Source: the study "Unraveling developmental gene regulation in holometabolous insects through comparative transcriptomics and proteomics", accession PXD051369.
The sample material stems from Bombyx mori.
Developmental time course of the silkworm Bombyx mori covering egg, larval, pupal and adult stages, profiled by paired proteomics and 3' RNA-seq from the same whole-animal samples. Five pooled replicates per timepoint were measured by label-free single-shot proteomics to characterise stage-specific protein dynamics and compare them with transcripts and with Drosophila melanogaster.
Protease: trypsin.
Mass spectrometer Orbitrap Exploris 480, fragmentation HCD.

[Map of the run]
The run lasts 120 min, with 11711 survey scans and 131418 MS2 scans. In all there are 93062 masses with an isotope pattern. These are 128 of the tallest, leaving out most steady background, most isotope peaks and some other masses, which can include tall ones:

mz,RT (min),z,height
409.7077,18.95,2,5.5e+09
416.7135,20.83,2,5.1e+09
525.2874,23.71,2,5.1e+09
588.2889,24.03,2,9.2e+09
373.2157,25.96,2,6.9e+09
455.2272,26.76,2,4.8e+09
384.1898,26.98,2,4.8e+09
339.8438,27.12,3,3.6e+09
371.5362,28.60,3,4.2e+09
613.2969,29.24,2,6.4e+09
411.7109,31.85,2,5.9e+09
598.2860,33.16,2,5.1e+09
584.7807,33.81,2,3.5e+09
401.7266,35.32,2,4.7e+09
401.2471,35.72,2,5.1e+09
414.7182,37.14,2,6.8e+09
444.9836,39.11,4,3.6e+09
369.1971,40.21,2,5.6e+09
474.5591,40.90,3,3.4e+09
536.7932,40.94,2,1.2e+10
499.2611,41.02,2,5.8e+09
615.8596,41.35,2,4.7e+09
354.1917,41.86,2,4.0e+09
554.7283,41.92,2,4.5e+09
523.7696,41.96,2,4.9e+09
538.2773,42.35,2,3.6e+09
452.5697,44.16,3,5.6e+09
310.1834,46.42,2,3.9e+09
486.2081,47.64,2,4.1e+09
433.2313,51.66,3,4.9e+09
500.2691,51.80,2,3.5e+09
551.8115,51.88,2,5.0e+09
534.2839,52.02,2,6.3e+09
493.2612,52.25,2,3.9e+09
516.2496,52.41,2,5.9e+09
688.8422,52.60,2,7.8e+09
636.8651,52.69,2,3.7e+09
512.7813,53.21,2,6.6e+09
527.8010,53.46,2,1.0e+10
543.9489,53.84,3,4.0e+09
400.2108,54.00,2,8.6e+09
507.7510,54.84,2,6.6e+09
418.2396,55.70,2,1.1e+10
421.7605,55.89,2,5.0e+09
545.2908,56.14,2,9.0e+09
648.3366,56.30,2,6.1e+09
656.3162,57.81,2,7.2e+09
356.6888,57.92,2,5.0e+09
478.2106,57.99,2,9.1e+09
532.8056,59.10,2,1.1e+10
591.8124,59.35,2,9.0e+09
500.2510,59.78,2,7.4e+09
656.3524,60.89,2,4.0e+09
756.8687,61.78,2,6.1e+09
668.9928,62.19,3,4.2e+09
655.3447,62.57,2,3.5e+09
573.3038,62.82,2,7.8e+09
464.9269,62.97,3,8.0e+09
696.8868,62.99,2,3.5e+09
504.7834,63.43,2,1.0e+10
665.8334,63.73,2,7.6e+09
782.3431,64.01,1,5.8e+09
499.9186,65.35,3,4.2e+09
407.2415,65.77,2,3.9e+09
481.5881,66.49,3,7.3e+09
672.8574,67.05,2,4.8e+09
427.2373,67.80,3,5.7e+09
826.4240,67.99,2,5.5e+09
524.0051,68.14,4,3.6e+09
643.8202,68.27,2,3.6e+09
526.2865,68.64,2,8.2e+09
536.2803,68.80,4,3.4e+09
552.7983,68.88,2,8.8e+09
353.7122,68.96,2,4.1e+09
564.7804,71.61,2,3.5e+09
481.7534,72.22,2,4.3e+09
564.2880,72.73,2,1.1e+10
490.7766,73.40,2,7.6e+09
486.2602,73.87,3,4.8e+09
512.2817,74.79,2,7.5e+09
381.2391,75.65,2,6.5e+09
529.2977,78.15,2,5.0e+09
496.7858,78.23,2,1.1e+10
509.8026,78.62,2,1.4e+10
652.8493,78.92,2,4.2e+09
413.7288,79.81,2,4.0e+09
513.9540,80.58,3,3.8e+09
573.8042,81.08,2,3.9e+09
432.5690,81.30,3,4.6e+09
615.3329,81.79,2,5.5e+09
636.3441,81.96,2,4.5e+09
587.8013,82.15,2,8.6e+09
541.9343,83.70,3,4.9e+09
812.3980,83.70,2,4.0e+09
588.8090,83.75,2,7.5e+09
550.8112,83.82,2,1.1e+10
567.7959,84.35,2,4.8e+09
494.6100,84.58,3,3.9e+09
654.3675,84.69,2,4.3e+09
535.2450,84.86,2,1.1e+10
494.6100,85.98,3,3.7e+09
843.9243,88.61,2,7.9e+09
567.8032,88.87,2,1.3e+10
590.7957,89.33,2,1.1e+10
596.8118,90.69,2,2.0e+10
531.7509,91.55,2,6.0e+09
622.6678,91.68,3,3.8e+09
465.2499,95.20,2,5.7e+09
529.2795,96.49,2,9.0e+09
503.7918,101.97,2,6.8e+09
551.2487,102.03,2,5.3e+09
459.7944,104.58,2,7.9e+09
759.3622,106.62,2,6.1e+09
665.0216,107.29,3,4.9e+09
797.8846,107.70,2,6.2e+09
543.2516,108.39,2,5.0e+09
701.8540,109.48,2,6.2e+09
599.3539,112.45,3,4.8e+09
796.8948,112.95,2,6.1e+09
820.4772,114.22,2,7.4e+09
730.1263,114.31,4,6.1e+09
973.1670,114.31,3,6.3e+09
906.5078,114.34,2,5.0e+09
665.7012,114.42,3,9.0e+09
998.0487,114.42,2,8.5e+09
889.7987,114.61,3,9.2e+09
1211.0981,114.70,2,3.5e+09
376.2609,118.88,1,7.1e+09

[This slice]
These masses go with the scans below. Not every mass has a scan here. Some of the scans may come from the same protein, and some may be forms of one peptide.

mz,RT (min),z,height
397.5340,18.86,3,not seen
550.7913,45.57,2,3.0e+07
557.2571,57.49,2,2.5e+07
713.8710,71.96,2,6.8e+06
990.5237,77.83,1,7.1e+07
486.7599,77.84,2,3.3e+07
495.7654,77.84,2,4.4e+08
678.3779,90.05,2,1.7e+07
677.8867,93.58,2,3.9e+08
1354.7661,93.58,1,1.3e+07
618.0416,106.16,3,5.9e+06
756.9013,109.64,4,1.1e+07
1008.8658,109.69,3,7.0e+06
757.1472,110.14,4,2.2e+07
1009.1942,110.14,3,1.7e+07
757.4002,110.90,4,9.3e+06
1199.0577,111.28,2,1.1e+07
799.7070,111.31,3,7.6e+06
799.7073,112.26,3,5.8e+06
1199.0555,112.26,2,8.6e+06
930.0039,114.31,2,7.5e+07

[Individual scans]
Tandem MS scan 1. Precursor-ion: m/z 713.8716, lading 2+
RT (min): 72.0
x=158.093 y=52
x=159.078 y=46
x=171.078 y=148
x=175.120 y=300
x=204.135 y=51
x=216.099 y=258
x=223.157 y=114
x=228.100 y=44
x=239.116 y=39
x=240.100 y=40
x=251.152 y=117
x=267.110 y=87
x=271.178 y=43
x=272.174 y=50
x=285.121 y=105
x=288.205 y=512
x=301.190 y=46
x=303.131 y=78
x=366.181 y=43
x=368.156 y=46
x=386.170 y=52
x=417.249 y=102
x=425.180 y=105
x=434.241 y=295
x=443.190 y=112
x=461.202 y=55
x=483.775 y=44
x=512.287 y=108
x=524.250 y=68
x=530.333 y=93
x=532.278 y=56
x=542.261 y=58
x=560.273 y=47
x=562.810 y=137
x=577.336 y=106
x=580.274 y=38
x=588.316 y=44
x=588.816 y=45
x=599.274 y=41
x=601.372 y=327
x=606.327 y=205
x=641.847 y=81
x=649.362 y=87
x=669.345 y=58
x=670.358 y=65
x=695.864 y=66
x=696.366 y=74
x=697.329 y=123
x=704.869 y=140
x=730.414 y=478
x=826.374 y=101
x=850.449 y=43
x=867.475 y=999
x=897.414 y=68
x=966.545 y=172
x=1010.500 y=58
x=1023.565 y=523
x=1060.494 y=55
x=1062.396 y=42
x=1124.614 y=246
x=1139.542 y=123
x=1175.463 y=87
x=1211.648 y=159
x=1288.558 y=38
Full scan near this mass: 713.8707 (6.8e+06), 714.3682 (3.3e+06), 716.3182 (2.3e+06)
Suggested sequence: SGASTGVHEALELR, firm, 99%
Protein: Enolase (100037426, A1YQ87)
Peaks accounted for:
- y1, 175.120
- y2, 288.205
- y3, 417.249
- y4, 530.333
- y5, 601.372
- y6, 730.414
- y7, 867.475
- y7^2+, 434.241
- y8, 966.545
- y8^2+, 483.775
- y9, 1023.565
- y9^2+, 512.287
- y10, 1124.614
- y10^2+, 562.810
- y11, 1211.648
- y11^2+, 606.327
- y12^2+, 641.847
- y13^2+, 670.358
- b3, 216.099
- b4, 303.131
- b6, 461.202
- b7, 560.273
- b8, 697.329
- b9, 826.374
- b10, 897.414
- b11, 1010.500
- b12, 1139.542
- y1-NH3, 158.093
- y2-NH3, 271.178
- y7-NH3, 850.449
- b4-H2O, 285.121
- b5-H2O, 386.170
- b6-H2O, 443.190
- b7-H2O, 542.261
- a7, 532.278
- precursor-H2O^2+, 704.869
- int AS, 159.078
- int HE-CO, 239.116
- int HE, 267.110
- int VHE, 366.181

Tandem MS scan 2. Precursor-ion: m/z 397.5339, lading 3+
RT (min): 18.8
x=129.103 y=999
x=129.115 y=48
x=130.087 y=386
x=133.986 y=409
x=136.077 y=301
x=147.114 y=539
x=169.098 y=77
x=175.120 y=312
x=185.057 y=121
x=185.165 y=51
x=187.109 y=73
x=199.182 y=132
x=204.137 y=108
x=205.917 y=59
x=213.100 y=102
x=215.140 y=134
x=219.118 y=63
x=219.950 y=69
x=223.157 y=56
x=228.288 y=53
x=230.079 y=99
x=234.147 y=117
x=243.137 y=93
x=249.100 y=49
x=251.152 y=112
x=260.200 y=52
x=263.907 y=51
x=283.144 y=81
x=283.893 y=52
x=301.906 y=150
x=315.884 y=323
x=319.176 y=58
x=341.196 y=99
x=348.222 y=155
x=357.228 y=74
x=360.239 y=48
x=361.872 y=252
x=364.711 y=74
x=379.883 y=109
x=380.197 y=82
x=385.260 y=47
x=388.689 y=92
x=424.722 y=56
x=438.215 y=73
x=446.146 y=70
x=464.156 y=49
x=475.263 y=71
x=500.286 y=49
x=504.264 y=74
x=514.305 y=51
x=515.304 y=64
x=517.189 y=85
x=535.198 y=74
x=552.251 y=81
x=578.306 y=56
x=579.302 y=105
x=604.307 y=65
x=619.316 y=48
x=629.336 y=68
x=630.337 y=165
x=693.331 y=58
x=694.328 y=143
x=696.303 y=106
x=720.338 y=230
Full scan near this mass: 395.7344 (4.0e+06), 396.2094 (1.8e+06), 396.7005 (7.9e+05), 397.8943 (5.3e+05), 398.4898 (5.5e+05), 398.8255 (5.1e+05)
Suggested sequence: DNIKSEYHGK, firm, 99%
Protein: Enolase (100037426, A1YQ87)
Peaks accounted for:
- y1, 147.114
- y2, 204.137
- y3, 341.196
- y4, 504.264
- y6, 720.338
- y7^2+, 424.722
- b2, 230.079
- y1-H2O, 129.103
- y1-NH3, 130.087
- y2-NH3, 187.109
- immonium Y, 136.077

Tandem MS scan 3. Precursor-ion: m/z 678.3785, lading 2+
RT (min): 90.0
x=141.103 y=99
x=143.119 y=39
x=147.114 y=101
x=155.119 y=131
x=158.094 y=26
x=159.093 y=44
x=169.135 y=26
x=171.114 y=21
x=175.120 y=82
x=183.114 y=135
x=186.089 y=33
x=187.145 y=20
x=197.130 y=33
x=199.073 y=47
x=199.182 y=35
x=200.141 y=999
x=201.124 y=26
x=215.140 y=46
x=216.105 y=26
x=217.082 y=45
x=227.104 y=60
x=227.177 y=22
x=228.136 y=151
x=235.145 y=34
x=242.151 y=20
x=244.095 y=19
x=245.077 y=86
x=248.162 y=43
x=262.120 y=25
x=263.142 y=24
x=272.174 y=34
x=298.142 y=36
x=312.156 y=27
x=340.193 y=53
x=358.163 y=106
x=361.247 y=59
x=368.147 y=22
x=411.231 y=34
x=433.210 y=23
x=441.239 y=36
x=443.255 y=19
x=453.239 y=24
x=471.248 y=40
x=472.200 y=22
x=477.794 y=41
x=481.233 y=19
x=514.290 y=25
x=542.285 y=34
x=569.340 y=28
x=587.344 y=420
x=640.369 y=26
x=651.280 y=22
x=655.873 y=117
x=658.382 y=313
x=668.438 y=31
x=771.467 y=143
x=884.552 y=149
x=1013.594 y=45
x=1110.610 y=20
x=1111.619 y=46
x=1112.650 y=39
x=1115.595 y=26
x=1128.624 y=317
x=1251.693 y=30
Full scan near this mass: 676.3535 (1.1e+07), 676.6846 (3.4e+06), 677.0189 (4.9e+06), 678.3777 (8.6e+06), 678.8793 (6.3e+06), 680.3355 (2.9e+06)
Suggested sequence: NIN[+0.9840]ELIAPELTK, firm, 99%
Protein: Enolase (100037426, A1YQ87)
Peaks accounted for:
- y1, 147.114
- y2, 248.162
- y3, 361.247
- y5, 587.344
- y6, 658.382
- y7, 771.467
- y8, 884.552
- y9, 1013.594
- y10, 1128.624
- b2, 228.136
- y5-H2O, 569.340
- y6-H2O, 640.369
- y10-H2O, 1110.610
- a2, 200.141
- int LT-CO, 187.145
- int LT-H2O, 197.130
- int LI-CO, 199.182
- int LT, 215.140
- int N[+0.9840]E-CO, 217.082
- int PE, 227.104
- int LI, 227.177
- int N[+0.9840]E, 245.077
- int APE, 298.142
- int IN[+0.9840]E, 358.163
- int PELT, 441.239
- int IN[+0.9840]EL, 471.248

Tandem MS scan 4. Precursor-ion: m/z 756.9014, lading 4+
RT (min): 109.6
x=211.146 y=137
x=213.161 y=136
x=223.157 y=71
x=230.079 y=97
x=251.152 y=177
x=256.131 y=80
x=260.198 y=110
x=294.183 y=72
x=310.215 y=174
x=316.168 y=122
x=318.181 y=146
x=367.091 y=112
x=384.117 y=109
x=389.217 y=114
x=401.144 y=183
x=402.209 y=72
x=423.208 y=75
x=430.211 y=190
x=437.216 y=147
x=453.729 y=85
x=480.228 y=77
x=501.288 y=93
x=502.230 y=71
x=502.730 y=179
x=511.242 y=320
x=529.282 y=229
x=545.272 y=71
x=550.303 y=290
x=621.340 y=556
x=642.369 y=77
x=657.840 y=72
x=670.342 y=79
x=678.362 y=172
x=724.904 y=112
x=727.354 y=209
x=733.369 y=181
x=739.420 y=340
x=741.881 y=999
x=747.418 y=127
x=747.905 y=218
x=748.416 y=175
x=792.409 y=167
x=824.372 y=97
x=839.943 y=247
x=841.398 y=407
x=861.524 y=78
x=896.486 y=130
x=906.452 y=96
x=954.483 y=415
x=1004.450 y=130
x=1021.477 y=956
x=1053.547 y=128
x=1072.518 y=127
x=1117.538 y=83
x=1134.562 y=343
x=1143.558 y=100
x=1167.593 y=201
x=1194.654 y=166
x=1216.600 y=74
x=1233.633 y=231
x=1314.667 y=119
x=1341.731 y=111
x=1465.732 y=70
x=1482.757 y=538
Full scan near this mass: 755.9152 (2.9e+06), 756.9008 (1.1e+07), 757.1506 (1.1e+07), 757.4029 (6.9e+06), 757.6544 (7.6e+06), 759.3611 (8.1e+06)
Suggested sequence: HLADLAGNNDIVLPVPAFNVINGGSHAGNK, firm, 99%
Protein: Enolase (100037426, A1YQ87)
Peaks accounted for:
- y3, 318.181
- y4, 389.217
- y8, 727.354
- y9, 841.398
- y10, 954.483
- y11, 1053.547
- y12, 1167.593
- y13, 1314.667
- y13^2+, 657.840
- y15, 1482.757
- y15^2+, 741.881
- y17^2+, 839.943
- y18^2+, 896.486
- b2, 251.152
- b4, 437.216
- b5, 550.303
- b6, 621.340
- b7, 678.362
- b8, 792.409
- b9, 906.452
- b9^2+, 453.729
- b10, 1021.477
- b10^2+, 511.242
- b11, 1134.562
- b12, 1233.633
- y9-NH3, 824.372
- y15-NH3, 1465.732
- y15-NH3^2+, 733.369
- b10-NH3, 1004.450
- b10-NH3^2+, 502.730
- b11-NH3, 1117.538
- b12-NH3, 1216.600
- a2, 223.157
- int LP, 211.146
- int IV, 213.161
- int ND, 230.079
- int PVP, 294.183
- int VLP, 310.215
- int PAF, 316.168
- int GNND, 401.144
- int PAFN, 430.211
- int PAFNV, 529.282
- int PAFNVI, 642.369

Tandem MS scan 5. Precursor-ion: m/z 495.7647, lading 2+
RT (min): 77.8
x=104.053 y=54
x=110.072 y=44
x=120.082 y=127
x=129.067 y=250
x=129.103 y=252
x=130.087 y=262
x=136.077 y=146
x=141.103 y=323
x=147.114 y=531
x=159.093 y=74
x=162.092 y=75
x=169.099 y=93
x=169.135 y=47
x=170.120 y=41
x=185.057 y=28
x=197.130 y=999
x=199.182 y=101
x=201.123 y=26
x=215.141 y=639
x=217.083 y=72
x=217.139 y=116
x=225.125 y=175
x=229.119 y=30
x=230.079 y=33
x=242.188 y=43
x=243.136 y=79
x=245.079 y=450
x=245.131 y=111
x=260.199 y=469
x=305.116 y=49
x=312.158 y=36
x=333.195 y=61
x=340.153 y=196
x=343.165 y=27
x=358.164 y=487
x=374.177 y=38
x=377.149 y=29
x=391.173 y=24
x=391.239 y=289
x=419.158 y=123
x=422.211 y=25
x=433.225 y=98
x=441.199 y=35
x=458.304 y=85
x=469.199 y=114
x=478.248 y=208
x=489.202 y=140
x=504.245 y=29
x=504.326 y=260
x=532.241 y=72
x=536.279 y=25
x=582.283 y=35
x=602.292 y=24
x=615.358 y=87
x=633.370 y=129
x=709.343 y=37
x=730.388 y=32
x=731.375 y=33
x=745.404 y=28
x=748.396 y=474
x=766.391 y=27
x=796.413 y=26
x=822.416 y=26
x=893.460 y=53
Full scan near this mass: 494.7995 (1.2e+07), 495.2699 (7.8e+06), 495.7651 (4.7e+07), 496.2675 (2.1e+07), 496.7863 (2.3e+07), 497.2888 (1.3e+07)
Suggested sequence: EIDELMLK, firm, 99%
Protein: Enolase (100037426, A1YQ87)
Peaks accounted for:
- y1, 147.114
- y2, 260.199
- y3, 391.239
- y4, 504.326
- y5, 633.370
- y6, 748.396
- b2, 243.136
- b3, 358.164
- y1-H2O, 129.103
- y1-NH3, 130.087
- y2-H2O, 242.188
- y5-H2O, 615.358
- y6-H2O, 730.388
- y6-NH3, 731.375
- b2-H2O, 225.125
- b3-H2O, 340.153
- b4-H2O, 469.199
- b5-H2O, 582.283
- a2, 215.141
- int ID-CO, 201.123
- int DE-CO, 217.083
- int ID, 229.119
- int DE, 245.079
- int ELM, 374.177
- int DELM, 489.202
- immonium M, 104.053

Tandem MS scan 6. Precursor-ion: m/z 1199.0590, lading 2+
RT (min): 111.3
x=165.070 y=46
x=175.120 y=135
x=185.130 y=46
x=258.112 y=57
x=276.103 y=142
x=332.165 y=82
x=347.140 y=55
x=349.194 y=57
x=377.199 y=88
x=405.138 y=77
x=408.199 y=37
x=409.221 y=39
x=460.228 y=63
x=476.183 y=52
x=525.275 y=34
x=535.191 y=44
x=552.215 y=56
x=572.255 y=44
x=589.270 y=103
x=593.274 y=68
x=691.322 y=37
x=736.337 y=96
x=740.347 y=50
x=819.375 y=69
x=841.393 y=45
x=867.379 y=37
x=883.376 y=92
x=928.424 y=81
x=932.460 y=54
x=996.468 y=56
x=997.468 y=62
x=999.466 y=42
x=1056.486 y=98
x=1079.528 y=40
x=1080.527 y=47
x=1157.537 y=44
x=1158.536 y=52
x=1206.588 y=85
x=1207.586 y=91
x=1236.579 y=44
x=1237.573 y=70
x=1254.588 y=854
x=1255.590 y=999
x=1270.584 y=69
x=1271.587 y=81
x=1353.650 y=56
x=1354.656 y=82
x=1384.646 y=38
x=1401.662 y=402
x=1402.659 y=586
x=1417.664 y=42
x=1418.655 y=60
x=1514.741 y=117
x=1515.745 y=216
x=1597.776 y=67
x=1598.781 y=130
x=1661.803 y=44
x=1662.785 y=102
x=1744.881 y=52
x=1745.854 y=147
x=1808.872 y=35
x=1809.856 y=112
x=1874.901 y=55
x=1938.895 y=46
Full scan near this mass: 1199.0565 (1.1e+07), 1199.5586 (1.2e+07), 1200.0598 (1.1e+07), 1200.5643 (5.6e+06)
Suggested sequence: LAM[+15.9949]QEFM[+15.9949]IFPTGASTFSEAMR, firm, 99%
Protein: Enolase (100037426, A1YQ87)
Peaks accounted for:
- y1, 175.120
- y3, 377.199
- y5, 593.274
- y6, 740.347
- y7, 841.393
- y8, 928.424
- y9, 999.466
- y10, 1056.486
- y11, 1157.537
- y12, 1254.588
- y13, 1401.662
- y14, 1514.741
- b2, 185.130
- b3, 332.165
- b4, 460.228
- b5, 589.270
- b6, 736.337
- b7, 883.376
- b8, 996.468
- y12-H2O, 1236.579
- y12-NH3, 1237.573
- y13-NH3, 1384.646
- y15-CH4SO, 1597.776
- b5-CH4SO, 525.275
- b7-CH4SO, 819.375
- b8-CH4SO, 932.460
- b9-CH4SO, 1079.528
- int AM[+15.9949]Q, 347.140
- int FM[+15.9949]I, 408.199
- int AM[+15.9949]QE, 476.183
- int M[+15.9949]QEF, 552.215
- b8 M+1, 997.468
- b9-CH4SO M+1, 1080.527
- y11 M+1, 1158.536
- y12 M+1, 1255.590
- y13 M+1, 1402.659

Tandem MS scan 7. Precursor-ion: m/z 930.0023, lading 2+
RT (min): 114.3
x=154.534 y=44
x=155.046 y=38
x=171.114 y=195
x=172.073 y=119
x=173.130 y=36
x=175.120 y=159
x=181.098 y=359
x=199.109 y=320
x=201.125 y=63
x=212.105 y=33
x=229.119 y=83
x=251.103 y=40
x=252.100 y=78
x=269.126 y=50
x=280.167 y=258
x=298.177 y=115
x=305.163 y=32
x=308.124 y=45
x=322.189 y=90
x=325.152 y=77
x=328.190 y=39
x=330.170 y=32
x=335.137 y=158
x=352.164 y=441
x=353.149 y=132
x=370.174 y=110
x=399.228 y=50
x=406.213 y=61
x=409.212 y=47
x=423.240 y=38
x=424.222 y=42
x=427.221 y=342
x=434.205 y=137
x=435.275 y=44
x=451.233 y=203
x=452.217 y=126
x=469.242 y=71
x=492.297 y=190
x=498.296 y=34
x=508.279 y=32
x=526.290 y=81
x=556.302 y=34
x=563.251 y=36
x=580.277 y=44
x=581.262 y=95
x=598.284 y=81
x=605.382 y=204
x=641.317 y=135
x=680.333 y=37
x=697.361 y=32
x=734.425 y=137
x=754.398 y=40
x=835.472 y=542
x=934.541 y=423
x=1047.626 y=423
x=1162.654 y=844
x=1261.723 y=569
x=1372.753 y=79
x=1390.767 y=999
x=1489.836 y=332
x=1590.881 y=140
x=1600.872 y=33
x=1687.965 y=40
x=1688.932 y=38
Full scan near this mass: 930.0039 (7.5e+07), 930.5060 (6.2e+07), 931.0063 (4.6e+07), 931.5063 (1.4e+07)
Suggested sequence: GNPTVEVDLVTELGLFR, firm, 99%
Protein: Enolase (100037426, A1YQ87)
Peaks accounted for:
- y1, 175.120
- y2, 322.189
- y3, 435.275
- y4, 492.297
- y5, 605.382
- y6, 734.425
- y7, 835.472
- y8, 934.541
- y9, 1047.626
- y10, 1162.654
- y11, 1261.723
- y12, 1390.767
- y13, 1489.836
- y14, 1590.881
- b2, 172.073
- b3, 269.126
- b4, 370.174
- b5, 469.242
- b6, 598.284
- b7, 697.361
- y2-NH3, 305.163
- y12-H2O, 1372.753
- b2-NH3, 155.046
- b3-NH3, 252.100
- b4-H2O, 352.164
- b4-NH3, 353.149
- b5-H2O, 451.233
- b5-NH3, 452.217
- b6-H2O, 580.277
- b6-NH3, 581.262
- b7-NH3, 680.333
- int LG, 171.114
- int TV-CO, 173.130
- int PT-H2O, 181.098
- int PT, 199.109
- int TV, 201.125
- int NP, 212.105
- int VE, 229.119
- int PTV-H2O, 280.167
- int PTV, 298.177
- int VEV, 328.190
- int TVE, 330.170
- int PTVE, 427.221
- int PTVEV, 526.290
- int PTVEVD, 641.317

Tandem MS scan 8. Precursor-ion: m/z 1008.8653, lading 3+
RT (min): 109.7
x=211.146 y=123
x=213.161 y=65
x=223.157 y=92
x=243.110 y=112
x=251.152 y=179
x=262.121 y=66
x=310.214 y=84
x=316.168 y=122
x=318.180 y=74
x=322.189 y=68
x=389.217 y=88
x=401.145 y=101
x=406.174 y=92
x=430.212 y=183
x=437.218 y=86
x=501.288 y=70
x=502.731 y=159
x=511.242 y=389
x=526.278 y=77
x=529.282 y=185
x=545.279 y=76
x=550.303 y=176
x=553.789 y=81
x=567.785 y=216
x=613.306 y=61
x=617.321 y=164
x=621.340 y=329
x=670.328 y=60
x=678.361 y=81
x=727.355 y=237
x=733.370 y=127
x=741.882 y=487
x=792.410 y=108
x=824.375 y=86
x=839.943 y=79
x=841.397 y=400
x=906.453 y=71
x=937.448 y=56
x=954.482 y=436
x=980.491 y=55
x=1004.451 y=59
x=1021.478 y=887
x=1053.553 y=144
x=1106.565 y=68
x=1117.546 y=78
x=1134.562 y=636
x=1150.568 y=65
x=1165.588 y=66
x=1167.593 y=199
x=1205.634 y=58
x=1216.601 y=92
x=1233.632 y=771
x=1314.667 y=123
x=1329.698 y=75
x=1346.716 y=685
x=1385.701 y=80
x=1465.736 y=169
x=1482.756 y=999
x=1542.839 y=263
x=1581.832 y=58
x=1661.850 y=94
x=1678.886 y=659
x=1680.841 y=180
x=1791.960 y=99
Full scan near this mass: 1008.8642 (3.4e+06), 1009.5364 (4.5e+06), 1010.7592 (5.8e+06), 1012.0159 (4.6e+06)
Same neutral mass as scan 4, in a different charge state and at about the same time. Shared peaks include scan 4's y9, y10, y11, y12, y13, y15, y15^2+ and y17^2+.
Suggested sequence: HLADLAGNNDIVLPVPAFNVINGGSHAGNK, firm, 99%
Protein: Enolase (100037426, A1YQ87)
Peaks accounted for:
- y3, 318.180
- y4, 389.217
- y5, 526.278
- y6, 613.306
- y7, 670.328
- y8, 727.355
- y9, 841.397
- y10, 954.482
- y11, 1053.553
- y12, 1167.593
- y13, 1314.667
- y14, 1385.701
- y15, 1482.756
- y15^2+, 741.882
- y16, 1581.832
- y17, 1678.886
- y17^2+, 839.943
- y18, 1791.960
- b2, 251.152
- b3, 322.189
- b4, 437.218
- b5, 550.303
- b6, 621.340
- b7, 678.361
- b8, 792.410
- b9, 906.453
- b10, 1021.478
- b10^2+, 511.242
- b11, 1134.562
- b11^2+, 567.785
- b12, 1233.632
- b12^2+, 617.321
- b13, 1346.716
- b15, 1542.839
- y9-NH3, 824.375
- y10-NH3, 937.448
- y12-NH3, 1150.568
- y15-NH3, 1465.736
- y15-NH3^2+, 733.370
- y17-NH3, 1661.850
- b10-NH3, 1004.451
- b10-NH3^2+, 502.731
- b11-NH3, 1117.546
- b12-NH3, 1216.601
- b13-NH3, 1329.698
- a2, 223.157
- a11, 1106.565
- a12, 1205.634
- int LP, 211.146
- int IV, 213.161
- int AGN, 243.110
- int FN, 262.121
- int VLP, 310.214
- int PAF, 316.168
- int GNND, 401.145
- int PAFN, 430.212
- int PAFNV, 529.282

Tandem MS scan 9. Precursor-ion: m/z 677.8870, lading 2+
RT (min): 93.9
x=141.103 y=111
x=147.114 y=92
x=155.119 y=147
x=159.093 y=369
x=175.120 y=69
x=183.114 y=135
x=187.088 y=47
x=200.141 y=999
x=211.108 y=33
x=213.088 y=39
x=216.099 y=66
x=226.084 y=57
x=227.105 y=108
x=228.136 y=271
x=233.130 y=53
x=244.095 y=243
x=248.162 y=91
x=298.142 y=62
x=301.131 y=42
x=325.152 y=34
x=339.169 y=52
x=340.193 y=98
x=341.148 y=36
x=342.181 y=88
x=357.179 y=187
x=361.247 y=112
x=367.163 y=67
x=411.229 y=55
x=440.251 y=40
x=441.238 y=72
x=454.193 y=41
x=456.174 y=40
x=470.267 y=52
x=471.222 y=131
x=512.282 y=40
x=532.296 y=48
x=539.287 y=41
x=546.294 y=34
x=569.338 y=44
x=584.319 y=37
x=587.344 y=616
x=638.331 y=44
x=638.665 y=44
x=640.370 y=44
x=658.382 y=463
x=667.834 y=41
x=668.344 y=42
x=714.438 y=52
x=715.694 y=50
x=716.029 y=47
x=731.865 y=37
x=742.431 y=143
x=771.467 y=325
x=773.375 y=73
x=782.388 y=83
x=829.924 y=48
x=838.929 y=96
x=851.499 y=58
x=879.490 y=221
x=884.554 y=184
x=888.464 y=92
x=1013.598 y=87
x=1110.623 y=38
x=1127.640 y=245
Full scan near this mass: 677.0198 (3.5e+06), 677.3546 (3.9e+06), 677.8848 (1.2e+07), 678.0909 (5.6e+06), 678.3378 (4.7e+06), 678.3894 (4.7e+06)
Compared with scan 3, the neutral mass is about 0.98 Da lighter. Shared peaks include scan 3's y1, y2, y3, y5, y6, y7, y8 and y9. Shifted by that mass: that scan's y10 to 1127.640.
Suggested sequence: NINELIAPELTK, firm, 99%
Protein: Enolase (100037426, A1YQ87)
Peaks accounted for:
- y1, 147.114
- y2, 248.162
- y3, 361.247
- y5, 587.344
- y6, 658.382
- y7, 771.467
- y8, 884.554
- y9, 1013.598
- y10, 1127.640
- b2, 228.136
- b3, 342.181
- b4, 471.222
- y5-H2O, 569.338
- y6-H2O, 640.370
- y10-NH3, 1110.623
- b2-NH3, 211.108
- b3-NH3, 325.152
- b4-NH3, 454.193
- a2, 200.141
- int NE-CO, 216.099
- int NE-H2O, 226.084
- int PE, 227.105
- int NE, 244.095
- int APE, 298.142
- int INE-H2O, 339.169
- int INE, 357.179
- int IAPE, 411.229
- int PELT, 441.238
- int INEL, 470.267

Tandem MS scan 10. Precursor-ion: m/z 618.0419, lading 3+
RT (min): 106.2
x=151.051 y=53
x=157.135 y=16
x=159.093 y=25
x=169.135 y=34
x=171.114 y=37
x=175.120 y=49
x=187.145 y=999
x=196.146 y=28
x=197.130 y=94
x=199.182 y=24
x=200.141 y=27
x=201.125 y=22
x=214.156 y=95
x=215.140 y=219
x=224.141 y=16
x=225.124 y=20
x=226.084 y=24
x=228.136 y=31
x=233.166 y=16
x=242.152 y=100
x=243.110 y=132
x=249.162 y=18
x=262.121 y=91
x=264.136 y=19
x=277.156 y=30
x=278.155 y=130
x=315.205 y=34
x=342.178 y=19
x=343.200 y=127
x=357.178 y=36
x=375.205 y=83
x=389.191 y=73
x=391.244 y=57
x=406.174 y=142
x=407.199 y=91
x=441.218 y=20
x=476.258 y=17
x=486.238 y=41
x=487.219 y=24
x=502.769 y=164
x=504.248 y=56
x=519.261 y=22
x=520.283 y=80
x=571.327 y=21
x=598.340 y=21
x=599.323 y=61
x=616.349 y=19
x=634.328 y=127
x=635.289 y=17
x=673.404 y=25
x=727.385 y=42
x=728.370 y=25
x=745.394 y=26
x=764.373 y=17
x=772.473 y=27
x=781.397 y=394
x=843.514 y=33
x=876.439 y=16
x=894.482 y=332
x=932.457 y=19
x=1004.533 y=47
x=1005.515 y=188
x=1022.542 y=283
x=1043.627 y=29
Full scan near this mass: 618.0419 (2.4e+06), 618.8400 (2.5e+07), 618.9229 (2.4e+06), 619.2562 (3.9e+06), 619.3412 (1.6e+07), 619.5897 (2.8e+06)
Suggested sequence: LGANAILGVSLAVAK[+57.0215]AGAAK, speculative, 35%
Protein: Enolase (100037426, A1YQ87), if the peptide is right
Peaks accounted for:
- y7, 673.404
- y8, 772.473
- y9, 843.514
- y11, 1043.627
- b2, 171.114
- b3, 242.152
- y2-H2O, 200.141
- y2-NH3, 201.125
- b3-H2O, 224.141
- a3, 214.156

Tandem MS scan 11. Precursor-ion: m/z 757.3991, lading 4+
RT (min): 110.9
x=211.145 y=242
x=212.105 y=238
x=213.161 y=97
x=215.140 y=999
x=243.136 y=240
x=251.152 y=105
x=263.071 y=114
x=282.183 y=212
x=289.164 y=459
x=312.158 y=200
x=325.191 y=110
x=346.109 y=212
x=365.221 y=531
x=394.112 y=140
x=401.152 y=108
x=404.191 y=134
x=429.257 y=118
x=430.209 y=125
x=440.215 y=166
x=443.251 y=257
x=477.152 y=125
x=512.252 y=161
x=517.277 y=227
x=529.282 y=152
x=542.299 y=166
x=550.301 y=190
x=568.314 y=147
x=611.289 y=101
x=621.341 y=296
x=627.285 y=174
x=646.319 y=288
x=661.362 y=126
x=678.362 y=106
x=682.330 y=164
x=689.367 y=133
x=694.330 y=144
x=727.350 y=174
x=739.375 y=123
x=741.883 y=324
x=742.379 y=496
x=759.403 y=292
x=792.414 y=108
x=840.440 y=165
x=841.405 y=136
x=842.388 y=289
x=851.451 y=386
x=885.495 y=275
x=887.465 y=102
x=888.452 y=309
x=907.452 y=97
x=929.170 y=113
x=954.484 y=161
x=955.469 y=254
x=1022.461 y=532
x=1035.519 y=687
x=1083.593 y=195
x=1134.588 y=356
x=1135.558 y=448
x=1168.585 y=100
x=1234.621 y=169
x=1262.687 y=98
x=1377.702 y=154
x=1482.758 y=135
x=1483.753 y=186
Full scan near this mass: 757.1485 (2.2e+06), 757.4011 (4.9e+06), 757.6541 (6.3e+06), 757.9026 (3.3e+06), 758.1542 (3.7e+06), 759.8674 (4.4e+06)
Suggested sequence: HLADLAGNN[+0.9840]DIVLPVPAFNVINGGSHAGNK at M+1, fair, 80% / HLADLAGN[+0.9840]NDIVLPVPAFNVINGGSHAGNK at M+1, speculative, 5%
Protein: Enolase (100037426, A1YQ87)
Peaks accounted for (best match):
- y8, 727.350
- y9, 841.405
- y10, 954.484
- y15, 1482.758
- y15^2+, 741.883
- b2, 251.152
- b5, 550.301
- b6, 621.341
- b7, 678.362
- b8, 792.414
- b9, 907.452
- b10, 1022.461
- b11, 1135.558
- b12, 1234.621
- y18-H2O^2+, 887.465
- int PVPA, 365.221
- int PAFN, 430.209
- int PAFNV, 529.282
- y15^2+ M+1, 742.379
- y15 M+1, 1483.753

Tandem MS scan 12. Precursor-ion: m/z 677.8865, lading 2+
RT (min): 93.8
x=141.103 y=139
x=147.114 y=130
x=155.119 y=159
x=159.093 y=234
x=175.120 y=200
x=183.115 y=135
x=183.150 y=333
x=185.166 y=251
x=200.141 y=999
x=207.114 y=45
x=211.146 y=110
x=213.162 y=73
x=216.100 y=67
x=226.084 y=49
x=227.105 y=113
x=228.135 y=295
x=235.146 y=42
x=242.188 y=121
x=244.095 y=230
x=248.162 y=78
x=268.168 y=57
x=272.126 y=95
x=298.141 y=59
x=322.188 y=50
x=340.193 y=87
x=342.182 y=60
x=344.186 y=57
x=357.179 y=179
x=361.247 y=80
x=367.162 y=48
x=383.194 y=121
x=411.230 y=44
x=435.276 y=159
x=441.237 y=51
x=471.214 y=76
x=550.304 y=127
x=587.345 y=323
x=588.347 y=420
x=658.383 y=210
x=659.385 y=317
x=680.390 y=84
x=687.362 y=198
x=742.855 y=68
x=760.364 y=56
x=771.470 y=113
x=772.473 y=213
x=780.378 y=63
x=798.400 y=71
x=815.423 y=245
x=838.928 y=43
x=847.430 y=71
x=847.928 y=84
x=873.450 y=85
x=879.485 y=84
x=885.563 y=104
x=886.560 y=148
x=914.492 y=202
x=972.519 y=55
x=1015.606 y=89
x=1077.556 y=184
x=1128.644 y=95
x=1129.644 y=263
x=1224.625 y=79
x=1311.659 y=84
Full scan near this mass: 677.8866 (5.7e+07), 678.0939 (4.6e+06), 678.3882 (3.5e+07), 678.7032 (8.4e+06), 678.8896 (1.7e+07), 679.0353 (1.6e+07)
The same precursor as scan 9 and at about the same time. Shared peaks include scan 9's b2, b3, y1, y2, y3, y5, y6 and y7.
Suggested sequence: NINELIAPELTK, firm, 99%
Protein: Enolase (100037426, A1YQ87)
Peaks accounted for:
- y1, 147.114
- y2, 248.162
- y3, 361.247
- y5, 587.345
- y6, 658.383
- y7, 771.470
- b2, 228.135
- b3, 342.182
- a2, 200.141
- int APE, 298.141
- int ELT, 344.186
- int INE, 357.179
- int IAPE, 411.230
- int PELT, 441.237

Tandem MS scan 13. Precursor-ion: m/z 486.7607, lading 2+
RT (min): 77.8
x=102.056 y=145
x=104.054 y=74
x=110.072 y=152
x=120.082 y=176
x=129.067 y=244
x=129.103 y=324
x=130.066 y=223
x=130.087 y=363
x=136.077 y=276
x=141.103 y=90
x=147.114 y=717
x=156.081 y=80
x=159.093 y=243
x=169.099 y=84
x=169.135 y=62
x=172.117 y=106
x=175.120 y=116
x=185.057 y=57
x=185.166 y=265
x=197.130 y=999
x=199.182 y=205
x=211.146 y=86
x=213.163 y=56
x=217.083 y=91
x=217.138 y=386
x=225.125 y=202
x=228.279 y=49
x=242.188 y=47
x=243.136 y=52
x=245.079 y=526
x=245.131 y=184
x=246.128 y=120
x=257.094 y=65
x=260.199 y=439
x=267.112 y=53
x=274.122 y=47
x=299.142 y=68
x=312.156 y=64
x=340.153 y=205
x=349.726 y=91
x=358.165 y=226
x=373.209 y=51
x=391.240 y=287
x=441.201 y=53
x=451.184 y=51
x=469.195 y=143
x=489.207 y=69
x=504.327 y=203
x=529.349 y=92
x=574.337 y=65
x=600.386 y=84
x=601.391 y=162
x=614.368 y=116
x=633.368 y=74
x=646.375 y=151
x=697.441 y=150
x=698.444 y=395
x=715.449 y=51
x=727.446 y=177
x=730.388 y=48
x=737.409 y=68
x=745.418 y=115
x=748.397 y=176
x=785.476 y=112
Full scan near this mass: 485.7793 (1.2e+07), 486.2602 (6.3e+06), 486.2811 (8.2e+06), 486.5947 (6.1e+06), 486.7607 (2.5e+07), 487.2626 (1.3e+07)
Relative to scan 5, this peptide measures about 18.01 Da lighter. Shared peaks include that scan's y1, y2, y3, y4, y5 and y6. Shifted by that mass: that scan's b2 to 225.125, b3 to 340.153.
Suggested sequence: [-18.0106]-EIDELMLK, fair, 75%
Protein: Enolase (100037426, A1YQ87), if the peptide is right
Peaks accounted for:
- y1, 147.114
- y2, 260.199
- y3, 391.240
- y4, 504.327
- y5, 633.368
- y6, 748.397
- b2, 225.125
- b3, 340.153
- b4, 469.195
- y1-H2O, 129.103
- y1-NH3, 130.087
- y2-H2O, 242.188
- y6-H2O, 730.388
- b4-H2O, 451.184
- a2, 197.130
- a3, 312.156
- a4, 441.201
- int IDE, 358.165
- int DELM, 489.207
- immonium E, 102.056
- immonium M, 104.054

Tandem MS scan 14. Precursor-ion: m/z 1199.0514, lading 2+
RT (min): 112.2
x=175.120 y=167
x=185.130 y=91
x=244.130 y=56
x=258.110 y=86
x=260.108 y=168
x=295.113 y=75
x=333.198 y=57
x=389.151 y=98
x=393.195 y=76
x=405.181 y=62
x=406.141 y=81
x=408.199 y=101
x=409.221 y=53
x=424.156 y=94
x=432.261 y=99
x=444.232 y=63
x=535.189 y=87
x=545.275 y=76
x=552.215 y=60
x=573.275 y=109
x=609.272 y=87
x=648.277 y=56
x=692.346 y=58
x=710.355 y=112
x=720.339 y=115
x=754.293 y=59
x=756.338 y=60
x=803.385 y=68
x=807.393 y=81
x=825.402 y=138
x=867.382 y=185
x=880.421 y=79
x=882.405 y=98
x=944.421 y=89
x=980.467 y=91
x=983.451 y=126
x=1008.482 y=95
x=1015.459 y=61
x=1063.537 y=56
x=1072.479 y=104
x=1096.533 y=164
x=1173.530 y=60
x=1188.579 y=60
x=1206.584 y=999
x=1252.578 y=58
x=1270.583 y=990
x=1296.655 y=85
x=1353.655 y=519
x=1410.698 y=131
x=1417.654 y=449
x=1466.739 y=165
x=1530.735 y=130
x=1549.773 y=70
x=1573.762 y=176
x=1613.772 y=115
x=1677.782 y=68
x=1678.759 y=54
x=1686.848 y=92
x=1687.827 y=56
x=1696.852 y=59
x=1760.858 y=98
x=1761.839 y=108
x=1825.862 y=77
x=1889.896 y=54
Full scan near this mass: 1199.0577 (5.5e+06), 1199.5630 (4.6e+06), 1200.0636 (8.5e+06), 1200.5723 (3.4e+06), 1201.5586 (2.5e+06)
Suggested sequence: LAMQEFM[+15.9949]IFPTGASTFSEAM[+15.9949]R, firm, 99%
Protein: Enolase (100037426, A1YQ87)
Peaks accounted for:
- y1, 175.120
- y3, 393.195
- y5, 609.272
- y6, 756.338
- y8, 944.421
- y9, 1015.459
- y10, 1072.479
- y11, 1173.530
- y12, 1270.583
- y13, 1417.654
- y14, 1530.735
- y15, 1677.782
- b2, 185.130
- b4, 444.232
- b5, 573.275
- b6, 720.339
- b7, 867.382
- b8, 980.467
- y5-CH4SO, 545.275
- y8-CH4SO, 880.421
- y10-CH4SO, 1008.482
- y12-H2O, 1252.578
- y13-CH4SO, 1353.655
- y14-CH4SO, 1466.739
- y15-CH4SO, 1613.772
- y17-CH4SO, 1889.896
- b7-CH4SO, 803.385
- b9-CH4SO, 1063.537
- b10-H2O, 1206.584
- a6, 692.346
- int QE, 258.110
- int MQ, 260.108
- int FM[+15.9949], 295.113
- int MQE, 389.151
- int QEF, 405.181
- int FM[+15.9949]I, 408.199
- int EFM[+15.9949], 424.156
- int QEFM[+15.9949], 552.215

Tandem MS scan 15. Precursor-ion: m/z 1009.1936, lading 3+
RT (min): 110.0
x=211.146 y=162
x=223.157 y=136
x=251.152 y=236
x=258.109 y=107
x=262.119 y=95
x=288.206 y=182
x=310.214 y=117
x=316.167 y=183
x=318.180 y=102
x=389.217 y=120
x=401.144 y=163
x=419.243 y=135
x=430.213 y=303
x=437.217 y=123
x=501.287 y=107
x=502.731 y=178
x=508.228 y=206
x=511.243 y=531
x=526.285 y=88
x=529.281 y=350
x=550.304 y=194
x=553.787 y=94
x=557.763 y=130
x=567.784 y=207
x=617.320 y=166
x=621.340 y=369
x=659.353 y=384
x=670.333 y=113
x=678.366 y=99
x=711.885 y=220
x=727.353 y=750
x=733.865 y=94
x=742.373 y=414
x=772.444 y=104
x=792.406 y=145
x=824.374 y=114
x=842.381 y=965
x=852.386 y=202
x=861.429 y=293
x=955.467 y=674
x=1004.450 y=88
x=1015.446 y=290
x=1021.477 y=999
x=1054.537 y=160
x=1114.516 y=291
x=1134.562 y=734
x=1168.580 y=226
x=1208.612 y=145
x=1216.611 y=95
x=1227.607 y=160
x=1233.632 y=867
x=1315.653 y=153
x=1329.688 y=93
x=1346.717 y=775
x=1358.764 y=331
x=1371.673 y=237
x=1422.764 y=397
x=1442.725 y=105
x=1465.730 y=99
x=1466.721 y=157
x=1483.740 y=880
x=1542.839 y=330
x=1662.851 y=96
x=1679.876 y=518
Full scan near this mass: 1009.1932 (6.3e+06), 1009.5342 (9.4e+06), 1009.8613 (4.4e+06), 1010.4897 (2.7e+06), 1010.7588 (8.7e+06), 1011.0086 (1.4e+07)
Compared with scan 4, this peptide measures about 0.98 Da heavier. The peaks in common include scan 4's b8, b10, b10^2+, b11, b12, y3, y4 and y8. Shifted by that mass: that scan's y9 to 842.381, y10 to 955.467, y11 to 1054.537, y12 to 1168.580, y13 to 1315.653.
Suggested sequence: HLADLAGNNDIVLPVPAFNVIN[+0.9840]GGSHAGNK, firm, 99%
Protein: Enolase (100037426, A1YQ87)
Peaks accounted for:
- y3, 318.180
- y4, 389.217
- y7, 670.333
- y8, 727.353
- y9, 842.381
- y10, 955.467
- y11, 1054.537
- y12, 1168.580
- y13, 1315.653
- y15, 1483.740
- y15^2+, 742.373
- y17, 1679.876
- b2, 251.152
- b4, 437.217
- b5, 550.304
- b6, 621.340
- b7, 678.366
- b8, 792.406
- b10, 1021.477
- b10^2+, 511.243
- b11, 1134.562
- b11^2+, 567.784
- b12, 1233.632
- b12^2+, 617.320
- b13, 1346.717
- b15, 1542.839
- y9-H2O, 824.374
- y15-H2O, 1465.730
- y15-NH3, 1466.721
- y15-NH3^2+, 733.865
- y17-NH3, 1662.851
- b10-NH3, 1004.450
- b10-NH3^2+, 502.731
- b12-NH3, 1216.611
- b13-NH3, 1329.688
- a2, 223.157
- int LP, 211.146
- int FN, 262.119
- int VLP, 310.214
- int PAF, 316.167
- int GNND, 401.144
- int PAFN, 430.213
- int PAFNV, 529.281

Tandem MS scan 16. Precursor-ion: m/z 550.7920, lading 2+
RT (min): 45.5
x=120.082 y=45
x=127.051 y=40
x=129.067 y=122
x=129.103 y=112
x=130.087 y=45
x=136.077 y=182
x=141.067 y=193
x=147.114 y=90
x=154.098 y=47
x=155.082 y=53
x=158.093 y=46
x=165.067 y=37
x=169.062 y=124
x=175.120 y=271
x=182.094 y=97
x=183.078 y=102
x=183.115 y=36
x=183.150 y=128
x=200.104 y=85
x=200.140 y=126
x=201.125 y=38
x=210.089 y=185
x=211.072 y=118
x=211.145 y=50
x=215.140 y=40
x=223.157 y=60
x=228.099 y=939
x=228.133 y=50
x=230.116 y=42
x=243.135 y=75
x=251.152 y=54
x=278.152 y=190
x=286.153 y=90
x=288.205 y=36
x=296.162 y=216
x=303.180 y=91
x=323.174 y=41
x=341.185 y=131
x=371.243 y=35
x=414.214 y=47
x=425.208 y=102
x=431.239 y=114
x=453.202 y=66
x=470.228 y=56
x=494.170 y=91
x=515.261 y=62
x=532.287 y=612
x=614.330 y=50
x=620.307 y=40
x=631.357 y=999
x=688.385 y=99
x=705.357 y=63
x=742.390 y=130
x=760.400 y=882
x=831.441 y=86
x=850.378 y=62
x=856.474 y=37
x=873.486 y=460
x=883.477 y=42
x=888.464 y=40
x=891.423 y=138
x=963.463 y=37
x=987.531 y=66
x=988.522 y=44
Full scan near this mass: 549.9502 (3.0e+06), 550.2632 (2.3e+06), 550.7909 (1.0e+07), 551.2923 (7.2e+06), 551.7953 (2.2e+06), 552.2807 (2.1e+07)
Suggested sequence: [+42.0106]-ANLEVTQQR, fair, 75%
Protein: Enolase (100037426, A1YQ87), if the peptide is right
Peaks accounted for:
- y1, 175.120
- y2, 303.180
- y3, 431.239
- y4, 532.287
- y5, 631.357
- y6, 760.400
- y7, 873.486
- y8, 987.531
- b2, 228.099
- b3, 341.185
- b4, 470.228
- y1-NH3, 158.093
- y2-NH3, 286.153
- y3-NH3, 414.214
- y4-NH3, 515.261
- y5-NH3, 614.330
- y6-H2O, 742.390
- b2-H2O, 210.089
- b2-NH3, 211.072
- b3-H2O, 323.174
- b4-NH3, 453.202
- a2, 200.104
- int VT-H2O, 183.115
- int VT, 201.125
- int LE-CO, 215.140
- int TQ, 230.116
- int LE, 243.135

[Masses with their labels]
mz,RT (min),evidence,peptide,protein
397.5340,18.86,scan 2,DNIKSEYHGK,Enolase (A1YQ87)
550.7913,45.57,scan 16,[+42.0106]-ANLEVTQQR (uncertain),"Enolase (A1YQ87), if the peptide is right"
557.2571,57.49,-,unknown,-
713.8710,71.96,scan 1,SGASTGVHEALELR,Enolase (A1YQ87)
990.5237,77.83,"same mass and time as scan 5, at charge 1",EIDELMLK,Enolase (A1YQ87)
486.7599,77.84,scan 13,[-18.0106]-EIDELMLK (uncertain),"Enolase (A1YQ87), if the peptide is right"
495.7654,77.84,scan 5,EIDELMLK,Enolase (A1YQ87)
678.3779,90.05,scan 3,NIN[+0.9840]ELIAPELTK,Enolase (A1YQ87)
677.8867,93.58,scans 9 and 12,NINELIAPELTK,Enolase (A1YQ87)
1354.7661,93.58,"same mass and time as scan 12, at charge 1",NINELIAPELTK,Enolase (A1YQ87)
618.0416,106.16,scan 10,LGANAILGVSLAVAK[+57.0215]AGAAK (only a guess),"Enolase (A1YQ87), if the peptide is right"
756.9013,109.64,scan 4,HLADLAGNNDIVLPVPAFNVINGGSHAGNK,Enolase (A1YQ87)
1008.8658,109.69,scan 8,HLADLAGNNDIVLPVPAFNVINGGSHAGNK,Enolase (A1YQ87)
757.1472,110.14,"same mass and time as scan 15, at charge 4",HLADLAGNNDIVLPVPAFNVIN[+0.9840]GGSHAGNK,Enolase (A1YQ87)
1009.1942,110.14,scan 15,HLADLAGNNDIVLPVPAFNVIN[+0.9840]GGSHAGNK,Enolase (A1YQ87)
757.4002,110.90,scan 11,HLADLAGNN[+0.9840]DIVLPVPAFNVINGGSHAGNK at M+1 (uncertain),Enolase (A1YQ87)
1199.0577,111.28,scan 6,LAM[+15.9949]QEFM[+15.9949]IFPTGASTFSEAMR,Enolase (A1YQ87)
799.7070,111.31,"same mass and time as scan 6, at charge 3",LAM[+15.9949]QEFM[+15.9949]IFPTGASTFSEAMR,Enolase (A1YQ87)
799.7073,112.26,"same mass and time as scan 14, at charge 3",LAMQEFM[+15.9949]IFPTGASTFSEAM[+15.9949]R,Enolase (A1YQ87)
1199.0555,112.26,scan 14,LAMQEFM[+15.9949]IFPTGASTFSEAM[+15.9949]R,Enolase (A1YQ87)
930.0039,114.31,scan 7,GNPTVEVDLVTELGLFR,Enolase (A1YQ87)

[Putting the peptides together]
- Scans 1, 2, 3, 4, 5, 6, 7, 8, 9, 11, 12, 14 and 15: 7 peptides of Enolase (100037426, A1YQ87). These scans cover residues 16-32, 37-60, 68-79, 89-96 and 133-183 of its 433 residues. Scans 10, 13 and 16 may belong here too.